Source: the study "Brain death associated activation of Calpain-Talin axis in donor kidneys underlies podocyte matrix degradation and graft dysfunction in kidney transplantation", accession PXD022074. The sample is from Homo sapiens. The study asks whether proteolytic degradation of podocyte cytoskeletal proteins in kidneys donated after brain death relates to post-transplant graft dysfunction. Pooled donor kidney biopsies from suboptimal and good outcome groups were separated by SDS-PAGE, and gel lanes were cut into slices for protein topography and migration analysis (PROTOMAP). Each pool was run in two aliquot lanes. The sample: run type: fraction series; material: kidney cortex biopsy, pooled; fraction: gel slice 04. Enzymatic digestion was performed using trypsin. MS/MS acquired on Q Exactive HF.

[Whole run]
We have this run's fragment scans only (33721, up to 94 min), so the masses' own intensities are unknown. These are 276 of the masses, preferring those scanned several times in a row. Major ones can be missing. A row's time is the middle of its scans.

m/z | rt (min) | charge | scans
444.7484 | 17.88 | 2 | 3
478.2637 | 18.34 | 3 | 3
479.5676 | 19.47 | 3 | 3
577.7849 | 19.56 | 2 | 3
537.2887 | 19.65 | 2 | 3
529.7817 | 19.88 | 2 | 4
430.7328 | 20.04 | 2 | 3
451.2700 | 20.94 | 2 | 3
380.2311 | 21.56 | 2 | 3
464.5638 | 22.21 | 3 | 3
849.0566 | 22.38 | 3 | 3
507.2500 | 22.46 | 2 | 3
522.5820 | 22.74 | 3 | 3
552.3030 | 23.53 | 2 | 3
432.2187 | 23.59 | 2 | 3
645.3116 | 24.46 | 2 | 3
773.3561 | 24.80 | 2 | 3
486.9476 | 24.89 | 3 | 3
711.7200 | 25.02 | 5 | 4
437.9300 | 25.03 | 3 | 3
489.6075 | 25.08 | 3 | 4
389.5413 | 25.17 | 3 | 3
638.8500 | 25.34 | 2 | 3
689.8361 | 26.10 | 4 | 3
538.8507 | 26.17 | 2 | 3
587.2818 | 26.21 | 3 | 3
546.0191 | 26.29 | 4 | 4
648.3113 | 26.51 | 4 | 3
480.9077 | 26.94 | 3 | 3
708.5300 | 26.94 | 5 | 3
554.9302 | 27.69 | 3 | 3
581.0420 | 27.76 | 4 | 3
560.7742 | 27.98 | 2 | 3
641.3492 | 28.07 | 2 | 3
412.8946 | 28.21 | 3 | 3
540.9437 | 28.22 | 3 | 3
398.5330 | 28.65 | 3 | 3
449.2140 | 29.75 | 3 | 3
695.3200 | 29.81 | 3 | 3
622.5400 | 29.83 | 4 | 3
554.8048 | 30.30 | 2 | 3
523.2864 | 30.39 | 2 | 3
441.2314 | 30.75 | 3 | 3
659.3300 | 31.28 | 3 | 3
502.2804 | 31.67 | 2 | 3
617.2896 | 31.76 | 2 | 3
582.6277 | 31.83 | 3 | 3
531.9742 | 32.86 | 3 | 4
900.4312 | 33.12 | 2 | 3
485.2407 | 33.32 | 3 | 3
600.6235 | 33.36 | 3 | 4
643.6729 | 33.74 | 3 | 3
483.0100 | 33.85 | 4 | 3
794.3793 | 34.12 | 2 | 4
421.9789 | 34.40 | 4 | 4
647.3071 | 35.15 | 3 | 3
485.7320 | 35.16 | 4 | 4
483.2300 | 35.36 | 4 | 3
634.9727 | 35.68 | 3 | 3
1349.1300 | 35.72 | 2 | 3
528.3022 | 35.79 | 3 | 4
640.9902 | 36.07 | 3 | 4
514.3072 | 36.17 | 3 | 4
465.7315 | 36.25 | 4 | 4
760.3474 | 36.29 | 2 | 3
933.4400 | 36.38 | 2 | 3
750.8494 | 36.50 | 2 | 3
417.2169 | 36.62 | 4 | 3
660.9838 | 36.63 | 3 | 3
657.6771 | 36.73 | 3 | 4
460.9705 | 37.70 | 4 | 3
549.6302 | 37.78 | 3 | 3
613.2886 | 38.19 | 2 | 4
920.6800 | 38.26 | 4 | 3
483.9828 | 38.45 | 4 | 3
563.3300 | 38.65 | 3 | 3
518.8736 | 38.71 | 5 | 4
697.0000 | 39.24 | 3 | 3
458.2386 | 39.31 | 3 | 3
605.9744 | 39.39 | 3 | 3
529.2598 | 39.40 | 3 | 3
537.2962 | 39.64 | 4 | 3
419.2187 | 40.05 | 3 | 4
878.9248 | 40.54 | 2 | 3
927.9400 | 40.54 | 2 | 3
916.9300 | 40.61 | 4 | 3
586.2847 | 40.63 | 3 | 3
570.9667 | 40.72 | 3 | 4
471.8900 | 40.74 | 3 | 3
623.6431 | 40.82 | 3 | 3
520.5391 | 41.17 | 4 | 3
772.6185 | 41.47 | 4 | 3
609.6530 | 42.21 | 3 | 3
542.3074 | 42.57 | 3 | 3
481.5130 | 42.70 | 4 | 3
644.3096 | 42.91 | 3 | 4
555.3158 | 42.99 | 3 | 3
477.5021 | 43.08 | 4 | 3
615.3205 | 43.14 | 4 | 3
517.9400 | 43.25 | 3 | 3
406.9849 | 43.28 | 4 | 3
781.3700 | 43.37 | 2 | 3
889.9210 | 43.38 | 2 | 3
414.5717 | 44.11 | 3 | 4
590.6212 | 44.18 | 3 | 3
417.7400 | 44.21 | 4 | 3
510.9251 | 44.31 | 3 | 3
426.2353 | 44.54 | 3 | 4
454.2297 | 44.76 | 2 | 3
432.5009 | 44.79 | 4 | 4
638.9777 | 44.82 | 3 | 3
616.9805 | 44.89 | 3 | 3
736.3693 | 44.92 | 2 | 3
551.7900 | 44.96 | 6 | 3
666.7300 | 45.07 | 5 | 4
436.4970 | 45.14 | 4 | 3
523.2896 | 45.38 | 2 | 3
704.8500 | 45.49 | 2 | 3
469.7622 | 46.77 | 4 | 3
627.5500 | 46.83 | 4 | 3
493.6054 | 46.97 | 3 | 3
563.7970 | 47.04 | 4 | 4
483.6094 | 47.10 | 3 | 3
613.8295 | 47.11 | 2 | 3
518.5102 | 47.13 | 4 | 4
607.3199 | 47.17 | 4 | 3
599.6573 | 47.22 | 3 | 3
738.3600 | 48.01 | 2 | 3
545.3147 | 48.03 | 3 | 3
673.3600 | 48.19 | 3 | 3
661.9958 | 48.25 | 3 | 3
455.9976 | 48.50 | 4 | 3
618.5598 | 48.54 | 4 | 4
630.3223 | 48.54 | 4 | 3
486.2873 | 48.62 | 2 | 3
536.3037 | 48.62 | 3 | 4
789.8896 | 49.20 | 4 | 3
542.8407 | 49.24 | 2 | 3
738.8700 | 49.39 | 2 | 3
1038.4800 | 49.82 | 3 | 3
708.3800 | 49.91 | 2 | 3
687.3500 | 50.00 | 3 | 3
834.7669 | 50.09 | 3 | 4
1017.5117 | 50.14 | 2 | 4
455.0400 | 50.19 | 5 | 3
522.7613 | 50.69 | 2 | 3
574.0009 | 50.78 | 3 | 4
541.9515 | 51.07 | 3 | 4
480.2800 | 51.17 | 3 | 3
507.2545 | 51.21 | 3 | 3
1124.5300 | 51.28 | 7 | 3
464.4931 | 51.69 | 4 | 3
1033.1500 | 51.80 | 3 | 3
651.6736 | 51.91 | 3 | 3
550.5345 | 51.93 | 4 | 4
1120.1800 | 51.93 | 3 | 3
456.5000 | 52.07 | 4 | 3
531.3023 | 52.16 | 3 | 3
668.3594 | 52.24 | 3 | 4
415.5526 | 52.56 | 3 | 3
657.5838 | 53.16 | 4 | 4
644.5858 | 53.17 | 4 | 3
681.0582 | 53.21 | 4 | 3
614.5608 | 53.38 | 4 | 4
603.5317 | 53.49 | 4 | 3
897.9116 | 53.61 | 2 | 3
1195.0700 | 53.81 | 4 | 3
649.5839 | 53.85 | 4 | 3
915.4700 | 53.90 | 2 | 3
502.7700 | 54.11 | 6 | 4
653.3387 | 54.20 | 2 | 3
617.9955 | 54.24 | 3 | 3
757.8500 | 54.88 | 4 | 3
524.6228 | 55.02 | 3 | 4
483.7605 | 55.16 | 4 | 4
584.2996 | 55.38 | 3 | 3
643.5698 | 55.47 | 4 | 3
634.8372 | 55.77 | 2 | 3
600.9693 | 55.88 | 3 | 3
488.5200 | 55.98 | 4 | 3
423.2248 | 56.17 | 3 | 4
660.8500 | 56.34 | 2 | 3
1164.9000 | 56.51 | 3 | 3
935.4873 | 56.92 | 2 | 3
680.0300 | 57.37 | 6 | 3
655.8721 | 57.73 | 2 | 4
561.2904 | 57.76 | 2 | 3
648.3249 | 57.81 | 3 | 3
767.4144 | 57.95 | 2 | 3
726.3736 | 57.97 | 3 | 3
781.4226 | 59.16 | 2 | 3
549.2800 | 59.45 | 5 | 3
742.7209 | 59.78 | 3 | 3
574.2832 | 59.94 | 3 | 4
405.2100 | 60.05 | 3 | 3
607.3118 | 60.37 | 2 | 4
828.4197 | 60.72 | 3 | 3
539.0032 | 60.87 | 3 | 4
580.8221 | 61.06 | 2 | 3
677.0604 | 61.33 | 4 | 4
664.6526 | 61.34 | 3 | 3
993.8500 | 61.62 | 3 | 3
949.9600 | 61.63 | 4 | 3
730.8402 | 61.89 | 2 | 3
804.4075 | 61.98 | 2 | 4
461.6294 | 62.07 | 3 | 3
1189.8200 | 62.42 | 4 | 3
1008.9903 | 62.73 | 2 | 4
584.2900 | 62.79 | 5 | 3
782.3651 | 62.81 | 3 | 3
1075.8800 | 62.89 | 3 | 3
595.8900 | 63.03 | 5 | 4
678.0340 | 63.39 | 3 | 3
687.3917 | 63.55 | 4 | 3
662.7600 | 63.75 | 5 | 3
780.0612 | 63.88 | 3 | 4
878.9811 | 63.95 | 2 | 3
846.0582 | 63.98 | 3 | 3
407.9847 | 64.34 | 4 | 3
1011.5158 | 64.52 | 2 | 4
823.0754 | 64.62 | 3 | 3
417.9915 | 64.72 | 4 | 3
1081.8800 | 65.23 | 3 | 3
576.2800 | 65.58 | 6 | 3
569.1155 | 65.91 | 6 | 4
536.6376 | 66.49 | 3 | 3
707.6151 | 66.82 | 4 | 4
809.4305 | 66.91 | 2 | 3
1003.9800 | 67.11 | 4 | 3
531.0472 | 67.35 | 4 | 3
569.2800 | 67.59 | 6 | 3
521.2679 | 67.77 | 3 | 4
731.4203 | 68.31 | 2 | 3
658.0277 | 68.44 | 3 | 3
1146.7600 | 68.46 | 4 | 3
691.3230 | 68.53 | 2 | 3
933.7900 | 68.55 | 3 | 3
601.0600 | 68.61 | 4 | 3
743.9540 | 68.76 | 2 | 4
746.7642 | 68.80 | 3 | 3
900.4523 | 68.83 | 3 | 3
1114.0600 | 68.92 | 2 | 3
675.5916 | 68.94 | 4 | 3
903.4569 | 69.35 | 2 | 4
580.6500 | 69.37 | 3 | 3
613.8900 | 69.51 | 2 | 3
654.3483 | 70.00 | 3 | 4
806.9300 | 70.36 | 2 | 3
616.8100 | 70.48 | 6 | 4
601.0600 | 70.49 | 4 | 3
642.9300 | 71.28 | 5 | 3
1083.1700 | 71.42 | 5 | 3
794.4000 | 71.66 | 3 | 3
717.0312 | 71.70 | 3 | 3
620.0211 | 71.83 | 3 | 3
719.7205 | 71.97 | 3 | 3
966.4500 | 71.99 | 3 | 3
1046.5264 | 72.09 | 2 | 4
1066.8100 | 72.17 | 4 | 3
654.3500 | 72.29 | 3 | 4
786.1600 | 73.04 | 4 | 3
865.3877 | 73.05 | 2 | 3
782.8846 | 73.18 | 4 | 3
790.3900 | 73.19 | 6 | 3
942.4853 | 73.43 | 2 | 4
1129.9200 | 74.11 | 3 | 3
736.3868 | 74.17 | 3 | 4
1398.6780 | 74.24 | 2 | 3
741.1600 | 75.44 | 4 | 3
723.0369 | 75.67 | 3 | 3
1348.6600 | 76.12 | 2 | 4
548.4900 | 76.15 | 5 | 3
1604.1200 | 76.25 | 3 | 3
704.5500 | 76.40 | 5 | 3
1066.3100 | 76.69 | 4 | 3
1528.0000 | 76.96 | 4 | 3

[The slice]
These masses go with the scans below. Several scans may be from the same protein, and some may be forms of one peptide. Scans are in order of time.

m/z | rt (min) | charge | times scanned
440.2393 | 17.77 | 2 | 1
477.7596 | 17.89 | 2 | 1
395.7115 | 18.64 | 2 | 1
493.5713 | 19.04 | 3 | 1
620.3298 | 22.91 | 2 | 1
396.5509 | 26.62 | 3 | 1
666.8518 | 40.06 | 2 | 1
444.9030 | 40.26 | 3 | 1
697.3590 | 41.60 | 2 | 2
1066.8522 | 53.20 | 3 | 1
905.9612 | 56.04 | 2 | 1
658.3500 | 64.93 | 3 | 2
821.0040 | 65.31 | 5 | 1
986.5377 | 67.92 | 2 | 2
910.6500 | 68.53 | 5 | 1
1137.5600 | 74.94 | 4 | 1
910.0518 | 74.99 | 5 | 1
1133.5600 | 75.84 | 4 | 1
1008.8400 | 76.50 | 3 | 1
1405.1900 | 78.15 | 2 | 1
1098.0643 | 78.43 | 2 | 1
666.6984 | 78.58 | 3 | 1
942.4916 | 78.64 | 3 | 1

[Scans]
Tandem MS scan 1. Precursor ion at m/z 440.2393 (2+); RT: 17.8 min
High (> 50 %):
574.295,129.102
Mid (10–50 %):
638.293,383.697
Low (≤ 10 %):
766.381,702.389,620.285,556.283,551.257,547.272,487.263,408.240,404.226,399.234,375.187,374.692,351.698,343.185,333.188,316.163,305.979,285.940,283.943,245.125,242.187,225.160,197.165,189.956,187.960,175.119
Top hit: IKSM[+15.9949]AASR (0.99)
From: Spectrin alpha chain, non-erythrocytic 1 (SPTAN1, Q13813)
Interpreted peaks: y1 175.119; b2-NH3 225.160; b2 242.187; y2-NH3 245.125; y3-NH3 316.163; y3 333.188; y7-CH4SO++ 351.698; y7-H2O++ 374.692; y7-NH3++ 375.187; y7++ 383.697; y4 404.226; prec-CH4SO++ 408.240; y5-CH4SO 487.263; y5 551.257; y6-CH4SO 574.295; y6-H2O 620.285; y6 638.293; y7-CH4SO 702.389; y7 766.381

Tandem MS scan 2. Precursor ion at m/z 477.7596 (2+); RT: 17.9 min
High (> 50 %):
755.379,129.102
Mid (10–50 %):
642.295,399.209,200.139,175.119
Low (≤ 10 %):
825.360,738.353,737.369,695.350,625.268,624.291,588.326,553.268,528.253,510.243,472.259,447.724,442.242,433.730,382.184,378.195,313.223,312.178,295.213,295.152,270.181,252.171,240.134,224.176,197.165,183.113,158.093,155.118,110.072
Top hit: AKLNESHR (0.99)
From: Spectrin alpha chain, non-erythrocytic 1 (SPTAN1, Q13813)
Interpreted peaks: Imm-H 110.072; y1-NH3 158.093; y1 175.119; b2-NH3 183.113; b2 200.139; y2-NH3 295.152; b3-H2O 295.213; y2 312.178; b3 313.223; y6++ 378.195; y3-NH3 382.184; y3 399.209; y7-NH3++ 433.730; y7++ 442.242; y4-H2O 510.243; y4 528.253; y5-H2O 624.291; y5-NH3 625.268; y5 642.295; y6-H2O 737.369; y6-NH3 738.353; y6 755.379

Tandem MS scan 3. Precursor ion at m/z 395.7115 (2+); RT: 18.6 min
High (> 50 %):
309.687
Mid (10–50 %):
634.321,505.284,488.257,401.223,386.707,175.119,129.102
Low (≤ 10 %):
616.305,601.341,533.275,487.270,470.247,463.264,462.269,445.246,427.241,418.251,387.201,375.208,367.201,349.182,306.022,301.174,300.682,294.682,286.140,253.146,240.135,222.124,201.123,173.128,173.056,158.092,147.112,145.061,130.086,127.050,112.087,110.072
Top hit: GDISSRR (0.99)
From: Spectrin alpha chain, non-erythrocytic 1 (SPTAN1, Q13813) (or a close relative)
Interpreted peaks: Imm-R-NH3 112.087; a2 145.061; y1-NH3 158.092; b2 173.056; IS-CO internal 173.128; y1 175.119; IS internal 201.123; y4++ 253.146; b3 286.140; y5-H2O++ 300.682; y5-NH3++ 301.174; y5++ 309.687; y6++ 367.201; prec-H2O++ 386.707; prec-NH3++ 387.201; y3-NH3 401.223; y3 418.251; y4-H2O 487.270; y4-NH3 488.257; y4 505.284; y5-NH3 601.341; b6 616.305

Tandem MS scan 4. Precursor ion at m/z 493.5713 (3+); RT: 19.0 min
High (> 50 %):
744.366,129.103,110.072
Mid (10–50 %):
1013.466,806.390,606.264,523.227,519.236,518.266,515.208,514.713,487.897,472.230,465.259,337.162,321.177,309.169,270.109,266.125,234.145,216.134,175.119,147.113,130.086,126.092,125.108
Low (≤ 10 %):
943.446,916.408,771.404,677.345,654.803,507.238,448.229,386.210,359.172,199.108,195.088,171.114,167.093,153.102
Top hit: [+42.0106]-KNNHHEENISSK (0.90)
From: Spectrin alpha chain, non-erythrocytic 1 (SPTAN1, Q13813)
Interpreted peaks: Imm-H 110.072; y1-H2O 129.103; y1-NH3 130.086; y1 147.113; b1 171.114; y2-H2O 216.134; y2 234.145; y3 321.177; b5++ 337.162; y8++ 472.230; prec-NH3+++ 487.897; b8-NH3++ 514.713; b4-NH3 519.236; b8++ 523.227; y11++ 654.803; y6 677.345; y7 806.390; y8 943.446

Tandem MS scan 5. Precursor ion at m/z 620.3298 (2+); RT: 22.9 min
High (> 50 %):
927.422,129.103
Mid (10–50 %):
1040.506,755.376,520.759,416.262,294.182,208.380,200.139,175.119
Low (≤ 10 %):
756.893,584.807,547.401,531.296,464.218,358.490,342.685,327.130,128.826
Top hit: AKLGDSHDLQR (0.90)
From: Spectrin alpha chain, non-erythrocytic 1 (SPTAN1, Q13813)
Interpreted peaks: y1 175.119; b2 200.139; y3 416.262; y8++ 464.218; y9++ 520.759; y10++ 584.807; y6 755.376; y8 927.422; y9 1040.506

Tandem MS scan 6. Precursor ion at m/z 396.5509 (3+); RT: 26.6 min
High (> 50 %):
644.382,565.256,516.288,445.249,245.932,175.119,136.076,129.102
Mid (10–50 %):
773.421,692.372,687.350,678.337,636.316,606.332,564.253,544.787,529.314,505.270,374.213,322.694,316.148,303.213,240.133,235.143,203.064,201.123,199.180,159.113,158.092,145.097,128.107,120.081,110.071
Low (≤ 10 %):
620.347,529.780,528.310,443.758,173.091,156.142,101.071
Top hit: VSDLEKAAAQR (0.99)
From: Spectrin alpha chain, non-erythrocytic 1 (SPTAN1, Q13813)
Interpreted peaks: Imm-Q 101.071; y1-NH3 158.092; a2 159.113; y1 175.119; SDL internal 316.148; y6++ 322.694; y3 374.213; y8++ 443.758; y4 445.249; y5 516.288; y10++ 544.787; y6 644.382; y7 773.421

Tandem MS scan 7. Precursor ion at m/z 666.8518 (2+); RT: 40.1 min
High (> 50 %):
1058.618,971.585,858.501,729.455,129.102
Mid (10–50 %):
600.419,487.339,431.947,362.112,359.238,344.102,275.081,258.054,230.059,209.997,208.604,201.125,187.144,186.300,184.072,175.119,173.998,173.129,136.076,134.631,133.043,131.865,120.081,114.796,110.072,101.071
Top hit: C[+57.0215]NSLEEIKALR (0.99)
From: Spectrin alpha chain, non-erythrocytic 1 (SPTAN1, Q13813)
Interpreted peaks: a1 133.043; SL-CO internal 173.129; y1 175.119; SL internal 201.125; b2-NH3 258.054; b2 275.081; b3-H2O 344.102; y3 359.238; b3 362.112; y4 487.339; y5 600.419; y6 729.455; y7 858.501; y8 971.585; y9 1058.618

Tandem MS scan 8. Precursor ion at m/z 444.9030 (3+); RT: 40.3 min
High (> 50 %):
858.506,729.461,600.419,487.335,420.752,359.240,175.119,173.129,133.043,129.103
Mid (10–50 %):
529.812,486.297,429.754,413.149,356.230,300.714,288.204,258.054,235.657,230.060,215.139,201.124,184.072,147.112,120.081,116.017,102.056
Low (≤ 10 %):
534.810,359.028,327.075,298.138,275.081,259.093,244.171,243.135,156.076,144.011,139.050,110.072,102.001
The same neutral mass as scan 7, in a different charge state and at about the same time. Recurring here: scan 7's b2, y1, y3, y4, y5, y6 and y7.
Top hit: C[+57.0215]NSLEEIKALR (0.99)
From: Spectrin alpha chain, non-erythrocytic 1 (SPTAN1, Q13813)
Interpreted peaks: Imm-E 102.056; a1 133.043; SL-CO internal 173.129; y1 175.119; SL internal 201.124; LE-CO internal 215.139; y4-NH3++ 235.657; LE internal 243.135; y4++ 244.171; b2-NH3 258.054; EE internal 259.093; b2 275.081; y2 288.204; y5++ 300.714; y6-H2O++ 356.230; y3 359.240; y7-H2O++ 420.752; y7++ 429.754; y8++ 486.297; y4 487.335; y9++ 529.812; y5 600.419; y6 729.461; y7 858.506

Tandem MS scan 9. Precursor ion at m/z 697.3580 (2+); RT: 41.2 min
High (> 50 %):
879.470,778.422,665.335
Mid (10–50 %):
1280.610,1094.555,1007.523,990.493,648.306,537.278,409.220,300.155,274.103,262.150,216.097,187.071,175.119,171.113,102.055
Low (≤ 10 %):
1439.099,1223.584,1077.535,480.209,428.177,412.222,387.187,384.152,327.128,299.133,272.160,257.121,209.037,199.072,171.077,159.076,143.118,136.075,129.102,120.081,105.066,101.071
Top hit: LGESQTLQQFSR (0.99)
From: Spectrin alpha chain, non-erythrocytic 1 (SPTAN1, Q13813)
Interpreted peaks: Imm-Q 101.071; Imm-E 102.055; Imm-F 120.081; a2 143.118; GE-CO internal 159.076; b2 171.113; y1 175.119; GE internal 187.071; SQ internal 216.097; y2 262.150; a3 272.160; GES internal 274.103; b3 300.155; b4 387.187; y3 409.220; y4 537.278; y5-NH3 648.306; y5 665.335; y6 778.422; y7 879.470; y8-NH3 990.493; y8 1007.523; y9-NH3 1077.535; y9 1094.555; y10 1223.584; y11 1280.610

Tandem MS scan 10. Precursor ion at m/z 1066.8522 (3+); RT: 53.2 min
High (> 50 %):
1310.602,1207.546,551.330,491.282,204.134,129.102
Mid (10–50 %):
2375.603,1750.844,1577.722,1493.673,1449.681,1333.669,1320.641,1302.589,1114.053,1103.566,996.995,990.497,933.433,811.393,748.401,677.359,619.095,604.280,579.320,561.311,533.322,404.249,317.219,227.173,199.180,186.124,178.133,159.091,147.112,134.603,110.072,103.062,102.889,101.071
Top hit: LIQSHPESAEDLQEKC[+57.0215]TELNQAWSSLGK (0.99)
From: Spectrin alpha chain, non-erythrocytic 1 (SPTAN1, Q13813)
Interpreted peaks: Imm-Q 101.071; Imm-H 110.072; y1-H2O 129.102; y1 147.112; Imm-W 159.091; y2-H2O 186.124; a2 199.180; y2 204.134; b2 227.173; y3 317.219; y4 404.249; y5 491.282; a5 551.330; b5-H2O 561.311; b5 579.320; b11++ 604.280; y6 677.359; y7 748.401; y14++ 811.393; b16++ 933.433; y9 990.497; y10 1103.566; b11 1207.546; y23++ 1310.602; b12 1320.641; y12 1333.669; b14 1577.722; y15 1750.844

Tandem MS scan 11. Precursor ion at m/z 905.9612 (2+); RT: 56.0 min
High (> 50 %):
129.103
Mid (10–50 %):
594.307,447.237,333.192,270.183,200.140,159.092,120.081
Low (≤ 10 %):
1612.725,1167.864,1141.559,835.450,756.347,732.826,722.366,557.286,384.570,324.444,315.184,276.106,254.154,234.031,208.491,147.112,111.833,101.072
Top hit: AKLDENSAFLQFNWK (0.99)
From: Spectrin alpha chain, non-erythrocytic 1 (SPTAN1, Q13813)
Interpreted peaks: Imm-Q 101.072; Imm-F 120.081; y1-H2O 129.103; y1 147.112; Imm-W 159.092; b2 200.140; y2-H2O 315.184; y2 333.192; y3 447.237; b5 557.286; y4 594.307; y5 722.366; y6 835.450

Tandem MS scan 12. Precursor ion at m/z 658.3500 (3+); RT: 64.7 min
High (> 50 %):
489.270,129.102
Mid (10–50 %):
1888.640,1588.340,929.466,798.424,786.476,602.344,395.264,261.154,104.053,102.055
Top hit: KIEDLGAAMEEALILDNK (0.90)
From: Spectrin alpha chain, non-erythrocytic 1 (SPTAN1, Q13813)
Interpreted peaks: Imm-E 102.055; Imm-M 104.053; y1-H2O 129.102; y2 261.154; y4 489.270; y5 602.344; y7 786.476; b8 798.424; b9 929.466

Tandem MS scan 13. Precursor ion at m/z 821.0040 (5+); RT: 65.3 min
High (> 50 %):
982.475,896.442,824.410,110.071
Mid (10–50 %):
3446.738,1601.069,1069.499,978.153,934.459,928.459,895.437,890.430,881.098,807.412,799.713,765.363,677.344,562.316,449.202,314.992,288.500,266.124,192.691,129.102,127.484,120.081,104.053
Top hit: HQLLEADISAHEDRLKDLNSQADSLMTSSAFDTSQVK (0.90)
From: Spectrin alpha chain, non-erythrocytic 1 (SPTAN1, Q13813)
Interpreted peaks: Imm-M 104.053; Imm-H 110.071; Imm-F 120.081; y1-H2O 129.102; b2 266.124; y5 562.316; y6 677.344; y7 824.410; y8 895.437; b24+++ 896.442; y9 982.475; y10 1069.499

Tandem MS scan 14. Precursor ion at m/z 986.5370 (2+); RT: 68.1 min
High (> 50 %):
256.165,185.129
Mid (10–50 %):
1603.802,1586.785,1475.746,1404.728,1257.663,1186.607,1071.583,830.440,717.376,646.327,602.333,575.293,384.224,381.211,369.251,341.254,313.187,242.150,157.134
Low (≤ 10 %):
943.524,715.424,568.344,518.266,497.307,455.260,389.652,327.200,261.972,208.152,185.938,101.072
Top hit: IAALQAFADQLIAAGHYAK (0.99)
From: Spectrin alpha chain, non-erythrocytic 1 (SPTAN1, Q13813)
Interpreted peaks: Imm-Q 101.072; a2 157.134; b2 185.129; LQ internal 242.150; b3 256.165; ALQ internal 313.187; a4 341.254; b4 369.251; y3 381.211; AALQ internal 384.224; b5 497.307; y4 518.266; b6 568.344; y5 575.293; y6 646.327; b7 715.424; y7 717.376; y8 830.440; y9 943.524; y10 1071.583; y11 1186.607; y12 1257.663; y13 1404.728; y14 1475.746; y15-NH3 1586.785; y15 1603.802

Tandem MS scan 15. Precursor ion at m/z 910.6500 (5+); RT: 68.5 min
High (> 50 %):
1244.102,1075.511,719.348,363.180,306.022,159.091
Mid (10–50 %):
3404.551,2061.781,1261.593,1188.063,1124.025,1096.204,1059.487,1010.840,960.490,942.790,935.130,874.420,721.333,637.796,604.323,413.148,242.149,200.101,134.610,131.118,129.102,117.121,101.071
Top hit: KIEDLGAAM[+15.9949]EEALILDNKYTEHSTVGLAQQWDQLDQLGMR selected as M+3 (0.30); else KIEDLGAAM[+15.9949]EEALILDN[+0.9840]KYTEHSTVGLAQQWDQLDQLGMR selected as M+2 (0.20)
The extra dalton could be deamidation or an isotope peak.
From: Spectrin alpha chain, non-erythrocytic 1 (SPTAN1, Q13813), if the peptide is right
Interpreted peaks for the leading candidate: Imm-Q 101.071; Imm-W 159.091; GAA internal 200.101; LGA internal 242.149; y3 363.180; y5 604.323; b12++ 637.796; y6 719.348; y8 960.490; y9 1075.511; y10 1261.593

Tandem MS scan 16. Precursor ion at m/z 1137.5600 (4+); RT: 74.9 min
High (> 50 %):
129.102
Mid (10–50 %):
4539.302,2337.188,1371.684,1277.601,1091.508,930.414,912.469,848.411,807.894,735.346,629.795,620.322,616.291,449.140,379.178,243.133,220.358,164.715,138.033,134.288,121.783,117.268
Top hit: KIEDLGAAMEEALILDNKYTEHSTVGLAQQWDQLDQLGM[+15.9949]R selected as M+1 (0.35); else KIEDLGAAMEEALILDN[+0.9840]KYTEHSTVGLAQQWDQLDQLGM[+15.9949]R (0.15)
The extra dalton could be deamidation or an isotope peak.
From: Spectrin alpha chain, non-erythrocytic 1 (SPTAN1, Q13813), if the peptide is right
Interpreted peaks for the leading candidate: y3 379.178; y5 620.322; b12++ 629.795; y6 735.346; y9 1091.508; y10 1277.601; b13 1371.684

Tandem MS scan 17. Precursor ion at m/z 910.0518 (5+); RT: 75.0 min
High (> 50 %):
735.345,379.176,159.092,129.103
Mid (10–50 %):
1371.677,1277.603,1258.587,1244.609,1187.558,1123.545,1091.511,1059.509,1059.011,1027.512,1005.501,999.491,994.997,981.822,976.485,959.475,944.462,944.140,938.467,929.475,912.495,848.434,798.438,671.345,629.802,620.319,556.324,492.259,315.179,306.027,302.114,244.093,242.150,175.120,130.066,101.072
Top hit: KIEDLGAAMEEALILDNKYTEHSTVGLAQQWDQLDQLGM[+15.9949]R (0.90)
From: Spectrin alpha chain, non-erythrocytic 1 (SPTAN1, Q13813)
Interpreted peaks: Imm-Q 101.072; Imm-W 159.092; y1 175.120; QL internal 242.150; DQ internal 244.093; WD internal 302.114; y3-CH4SO 315.179; y3 379.176; y4 492.259; y5-CH4SO 556.324; y5 620.319; b12++ 629.802; y6-CH4SO 671.345; y6 735.345; b8 798.438; y7 848.434; y8-CH4SO 912.495; b9 929.475; y8-NH3 959.475; y8 976.485; y9-CH4SO 1027.512; y9 1091.511; b11 1187.558; b12 1258.587; y10 1277.603; b13 1371.677

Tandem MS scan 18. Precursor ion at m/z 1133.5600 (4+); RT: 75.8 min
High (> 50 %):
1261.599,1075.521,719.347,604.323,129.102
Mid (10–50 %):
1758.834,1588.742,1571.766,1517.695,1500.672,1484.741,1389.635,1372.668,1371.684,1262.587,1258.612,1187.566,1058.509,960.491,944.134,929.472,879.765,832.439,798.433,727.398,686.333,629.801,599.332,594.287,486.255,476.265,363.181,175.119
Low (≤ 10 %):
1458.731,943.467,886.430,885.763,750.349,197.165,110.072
Top hit: KIEDLGAAMEEALILDN[+0.9840]KYTEHSTVGLAQQWDQLDQLGMR (0.40); else KIEDLGAAMEEALILDNKYTEHSTVGLAQQWDQLDQLGMR selected as M+1 (0.30)
The extra dalton could be deamidation or an isotope peak.
From: Spectrin alpha chain, non-erythrocytic 1 (SPTAN1, Q13813), if the peptide is right
Interpreted peaks for the leading candidate: Imm-H 110.072; y1 175.119; y3 363.181; y4 476.265; b4 486.255; b11++ 594.287; b5 599.332; y5 604.323; b12++ 629.801; b13++ 686.333; y6 719.347; b7 727.398; y12-H2O++ 750.349; b8 798.433; y7 832.439; b9 929.472; y8-NH3 943.467; b26+++ 944.134; y8 960.491; b10 1058.509; y9 1075.521; b11 1187.566; b12 1258.612; y10 1261.599; b13 1371.684; y11 1389.635; b14 1484.741; y12-NH3 1500.672; y12 1517.695; b29++ 1571.766; y13 1588.742; y15 1758.834

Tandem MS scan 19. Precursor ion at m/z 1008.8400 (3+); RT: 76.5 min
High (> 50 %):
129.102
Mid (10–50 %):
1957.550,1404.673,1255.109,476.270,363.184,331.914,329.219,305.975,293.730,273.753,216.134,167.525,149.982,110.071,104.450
Top hit: SKLGESQTLQQFSRDVDEIEAWISEK selected as M+1 (0.60)
From: Spectrin alpha chain, non-erythrocytic 1 (SPTAN1, Q13813), if the peptide is right
Interpreted peaks: y1-H2O 129.102; b2 216.134; b3 329.219; y3 363.184; y4 476.270; y21++ 1255.109; y24++ 1404.673

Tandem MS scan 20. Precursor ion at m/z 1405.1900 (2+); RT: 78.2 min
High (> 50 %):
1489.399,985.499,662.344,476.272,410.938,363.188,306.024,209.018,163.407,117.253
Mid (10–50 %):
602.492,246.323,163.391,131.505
Top hit: LGESQTLQQFSRDVDEIEAWISEK selected as M+1 (0.55)
From: Spectrin alpha chain, non-erythrocytic 1 (SPTAN1, Q13813), if the peptide is right
Interpreted peaks: y3 363.188; y4 476.272; y5 662.344; b9 985.499

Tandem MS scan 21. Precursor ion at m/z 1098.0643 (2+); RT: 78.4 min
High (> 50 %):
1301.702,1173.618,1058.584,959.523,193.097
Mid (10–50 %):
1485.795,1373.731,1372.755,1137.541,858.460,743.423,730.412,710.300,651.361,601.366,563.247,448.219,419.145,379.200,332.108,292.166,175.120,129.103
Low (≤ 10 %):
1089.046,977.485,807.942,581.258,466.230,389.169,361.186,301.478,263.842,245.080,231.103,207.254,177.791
Top hit: unknown

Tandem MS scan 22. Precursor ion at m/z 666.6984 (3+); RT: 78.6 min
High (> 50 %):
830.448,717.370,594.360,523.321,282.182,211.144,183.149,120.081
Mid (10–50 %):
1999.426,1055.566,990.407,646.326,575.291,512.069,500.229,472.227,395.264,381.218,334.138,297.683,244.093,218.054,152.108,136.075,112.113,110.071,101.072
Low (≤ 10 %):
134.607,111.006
Compared with scan 14, this peptide measures about 26.01 Da heavier. Recurring here: scan 14's y3, y5, y6, y7 and y8. Moved by the same mass: that scan's b2 to 211.144, b3 to 282.182, b4 to 395.264, b5 to 523.321, b6 to 594.360.
Top hit: [+26.0157]-IAALQAFADQLIAAGHYAK (0.90)
From: Spectrin alpha chain, non-erythrocytic 1 (SPTAN1, Q13813)
Interpreted peaks: Imm-Q 101.072; Imm-H 110.071; a1 112.113; Imm-F 120.081; Imm-Y 136.075; a2 183.149; b2 211.144; DQ internal 244.093; b3 282.182; FAD internal 334.138; y3 381.218; b4 395.264; b5 523.321; y5 575.291; b6 594.360; y6 646.326; y7 717.370; y8 830.448; b10 1055.566

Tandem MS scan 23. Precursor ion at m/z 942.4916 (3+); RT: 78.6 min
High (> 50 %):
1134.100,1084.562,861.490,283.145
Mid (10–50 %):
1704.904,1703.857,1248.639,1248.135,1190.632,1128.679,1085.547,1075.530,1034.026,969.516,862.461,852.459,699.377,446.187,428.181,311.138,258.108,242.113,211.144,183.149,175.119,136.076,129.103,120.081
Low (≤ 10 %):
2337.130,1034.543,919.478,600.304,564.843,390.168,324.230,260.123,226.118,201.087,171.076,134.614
Top hit: TSAADLVTETDHLVEDLIISELRER (0.90)
From: Inositol monophosphatase 2 (IMPA2, O14732)
Interpreted peaks: b2-H2O 171.076; y1 175.119; b3-H2O 242.113; AAD internal 258.108; b3 260.123; b5-H2O 428.181; b5 446.187; y9++ 564.843; y14-H2O++ 852.459; y14++ 861.490; y16++ 969.516; y17++ 1034.026; y18++ 1084.562; y9 1128.679; y19++ 1134.100; y20++ 1190.632; y21++ 1248.135; y21++ isotope 1248.639; y14-NH3 1704.904

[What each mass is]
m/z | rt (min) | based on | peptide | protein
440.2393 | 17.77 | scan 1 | IKSM[+15.9949]AASR | SPTAN1
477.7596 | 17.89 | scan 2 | AKLNESHR | SPTAN1
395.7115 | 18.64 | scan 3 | GDISSRR | SPTAN1 (or a close relative)
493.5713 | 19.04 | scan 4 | [+42.0106]-KNNHHEENISSK | SPTAN1
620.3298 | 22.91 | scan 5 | AKLGDSHDLQR | SPTAN1
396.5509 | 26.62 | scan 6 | VSDLEKAAAQR | SPTAN1
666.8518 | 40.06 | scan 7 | C[+57.0215]NSLEEIKALR | SPTAN1
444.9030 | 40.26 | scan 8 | C[+57.0215]NSLEEIKALR | SPTAN1
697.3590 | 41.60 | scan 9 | LGESQTLQQFSR | SPTAN1
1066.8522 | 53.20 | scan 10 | LIQSHPESAEDLQEKC[+57.0215]TELNQAWSSLGK | SPTAN1
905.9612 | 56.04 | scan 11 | AKLDENSAFLQFNWK | SPTAN1
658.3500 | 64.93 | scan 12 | KIEDLGAAMEEALILDNK | SPTAN1
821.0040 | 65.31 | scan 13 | HQLLEADISAHEDRLKDLNSQADSLMTSSAFDTSQVK | SPTAN1
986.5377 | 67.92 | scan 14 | IAALQAFADQLIAAGHYAK | SPTAN1
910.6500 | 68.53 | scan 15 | KIEDLGAAM[+15.9949]EEALILDNKYTEHSTVGLAQQWDQLDQLGMR selected as M+3 (only a guess) | SPTAN1, if the peptide is right
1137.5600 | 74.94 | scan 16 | KIEDLGAAMEEALILDNKYTEHSTVGLAQQWDQLDQLGM[+15.9949]R selected as M+1 (only a guess) | SPTAN1, if the peptide is right
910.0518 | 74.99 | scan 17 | KIEDLGAAMEEALILDNKYTEHSTVGLAQQWDQLDQLGM[+15.9949]R | SPTAN1
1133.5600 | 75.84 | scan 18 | KIEDLGAAMEEALILDN[+0.9840]KYTEHSTVGLAQQWDQLDQLGMR (only a guess) | SPTAN1, if the peptide is right
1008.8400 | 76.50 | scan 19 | SKLGESQTLQQFSRDVDEIEAWISEK selected as M+1 (uncertain) | SPTAN1, if the peptide is right
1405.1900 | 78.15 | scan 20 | LGESQTLQQFSRDVDEIEAWISEK selected as M+1 (uncertain) | SPTAN1, if the peptide is right
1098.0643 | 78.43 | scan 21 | no label | -
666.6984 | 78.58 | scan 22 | [+26.0157]-IAALQAFADQLIAAGHYAK | SPTAN1
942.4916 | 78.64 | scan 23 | TSAADLVTETDHLVEDLIISELRER | IMPA2

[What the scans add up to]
- Scans 1, 2, 3, 4, 5, 6, 7, 8, 9, 10, 11, 12, 13, 14, 17 and 22: 14 peptides of Spectrin alpha chain, non-erythrocytic 1 (SPTAN1, Q13813). These scans cover residues 1299-1326, 1333-1343, 1501-1526, 1547-1558, 1700-1736, 1749-1756, 1758-1765, 1939-1950, 1958-1968, 1970-1984, 2120-2130 and 2264-2303 of its 2472 residues. 1 of the peptides could also come from a close relative. Scans 15, 16, 18, 19 and 20 may belong here too.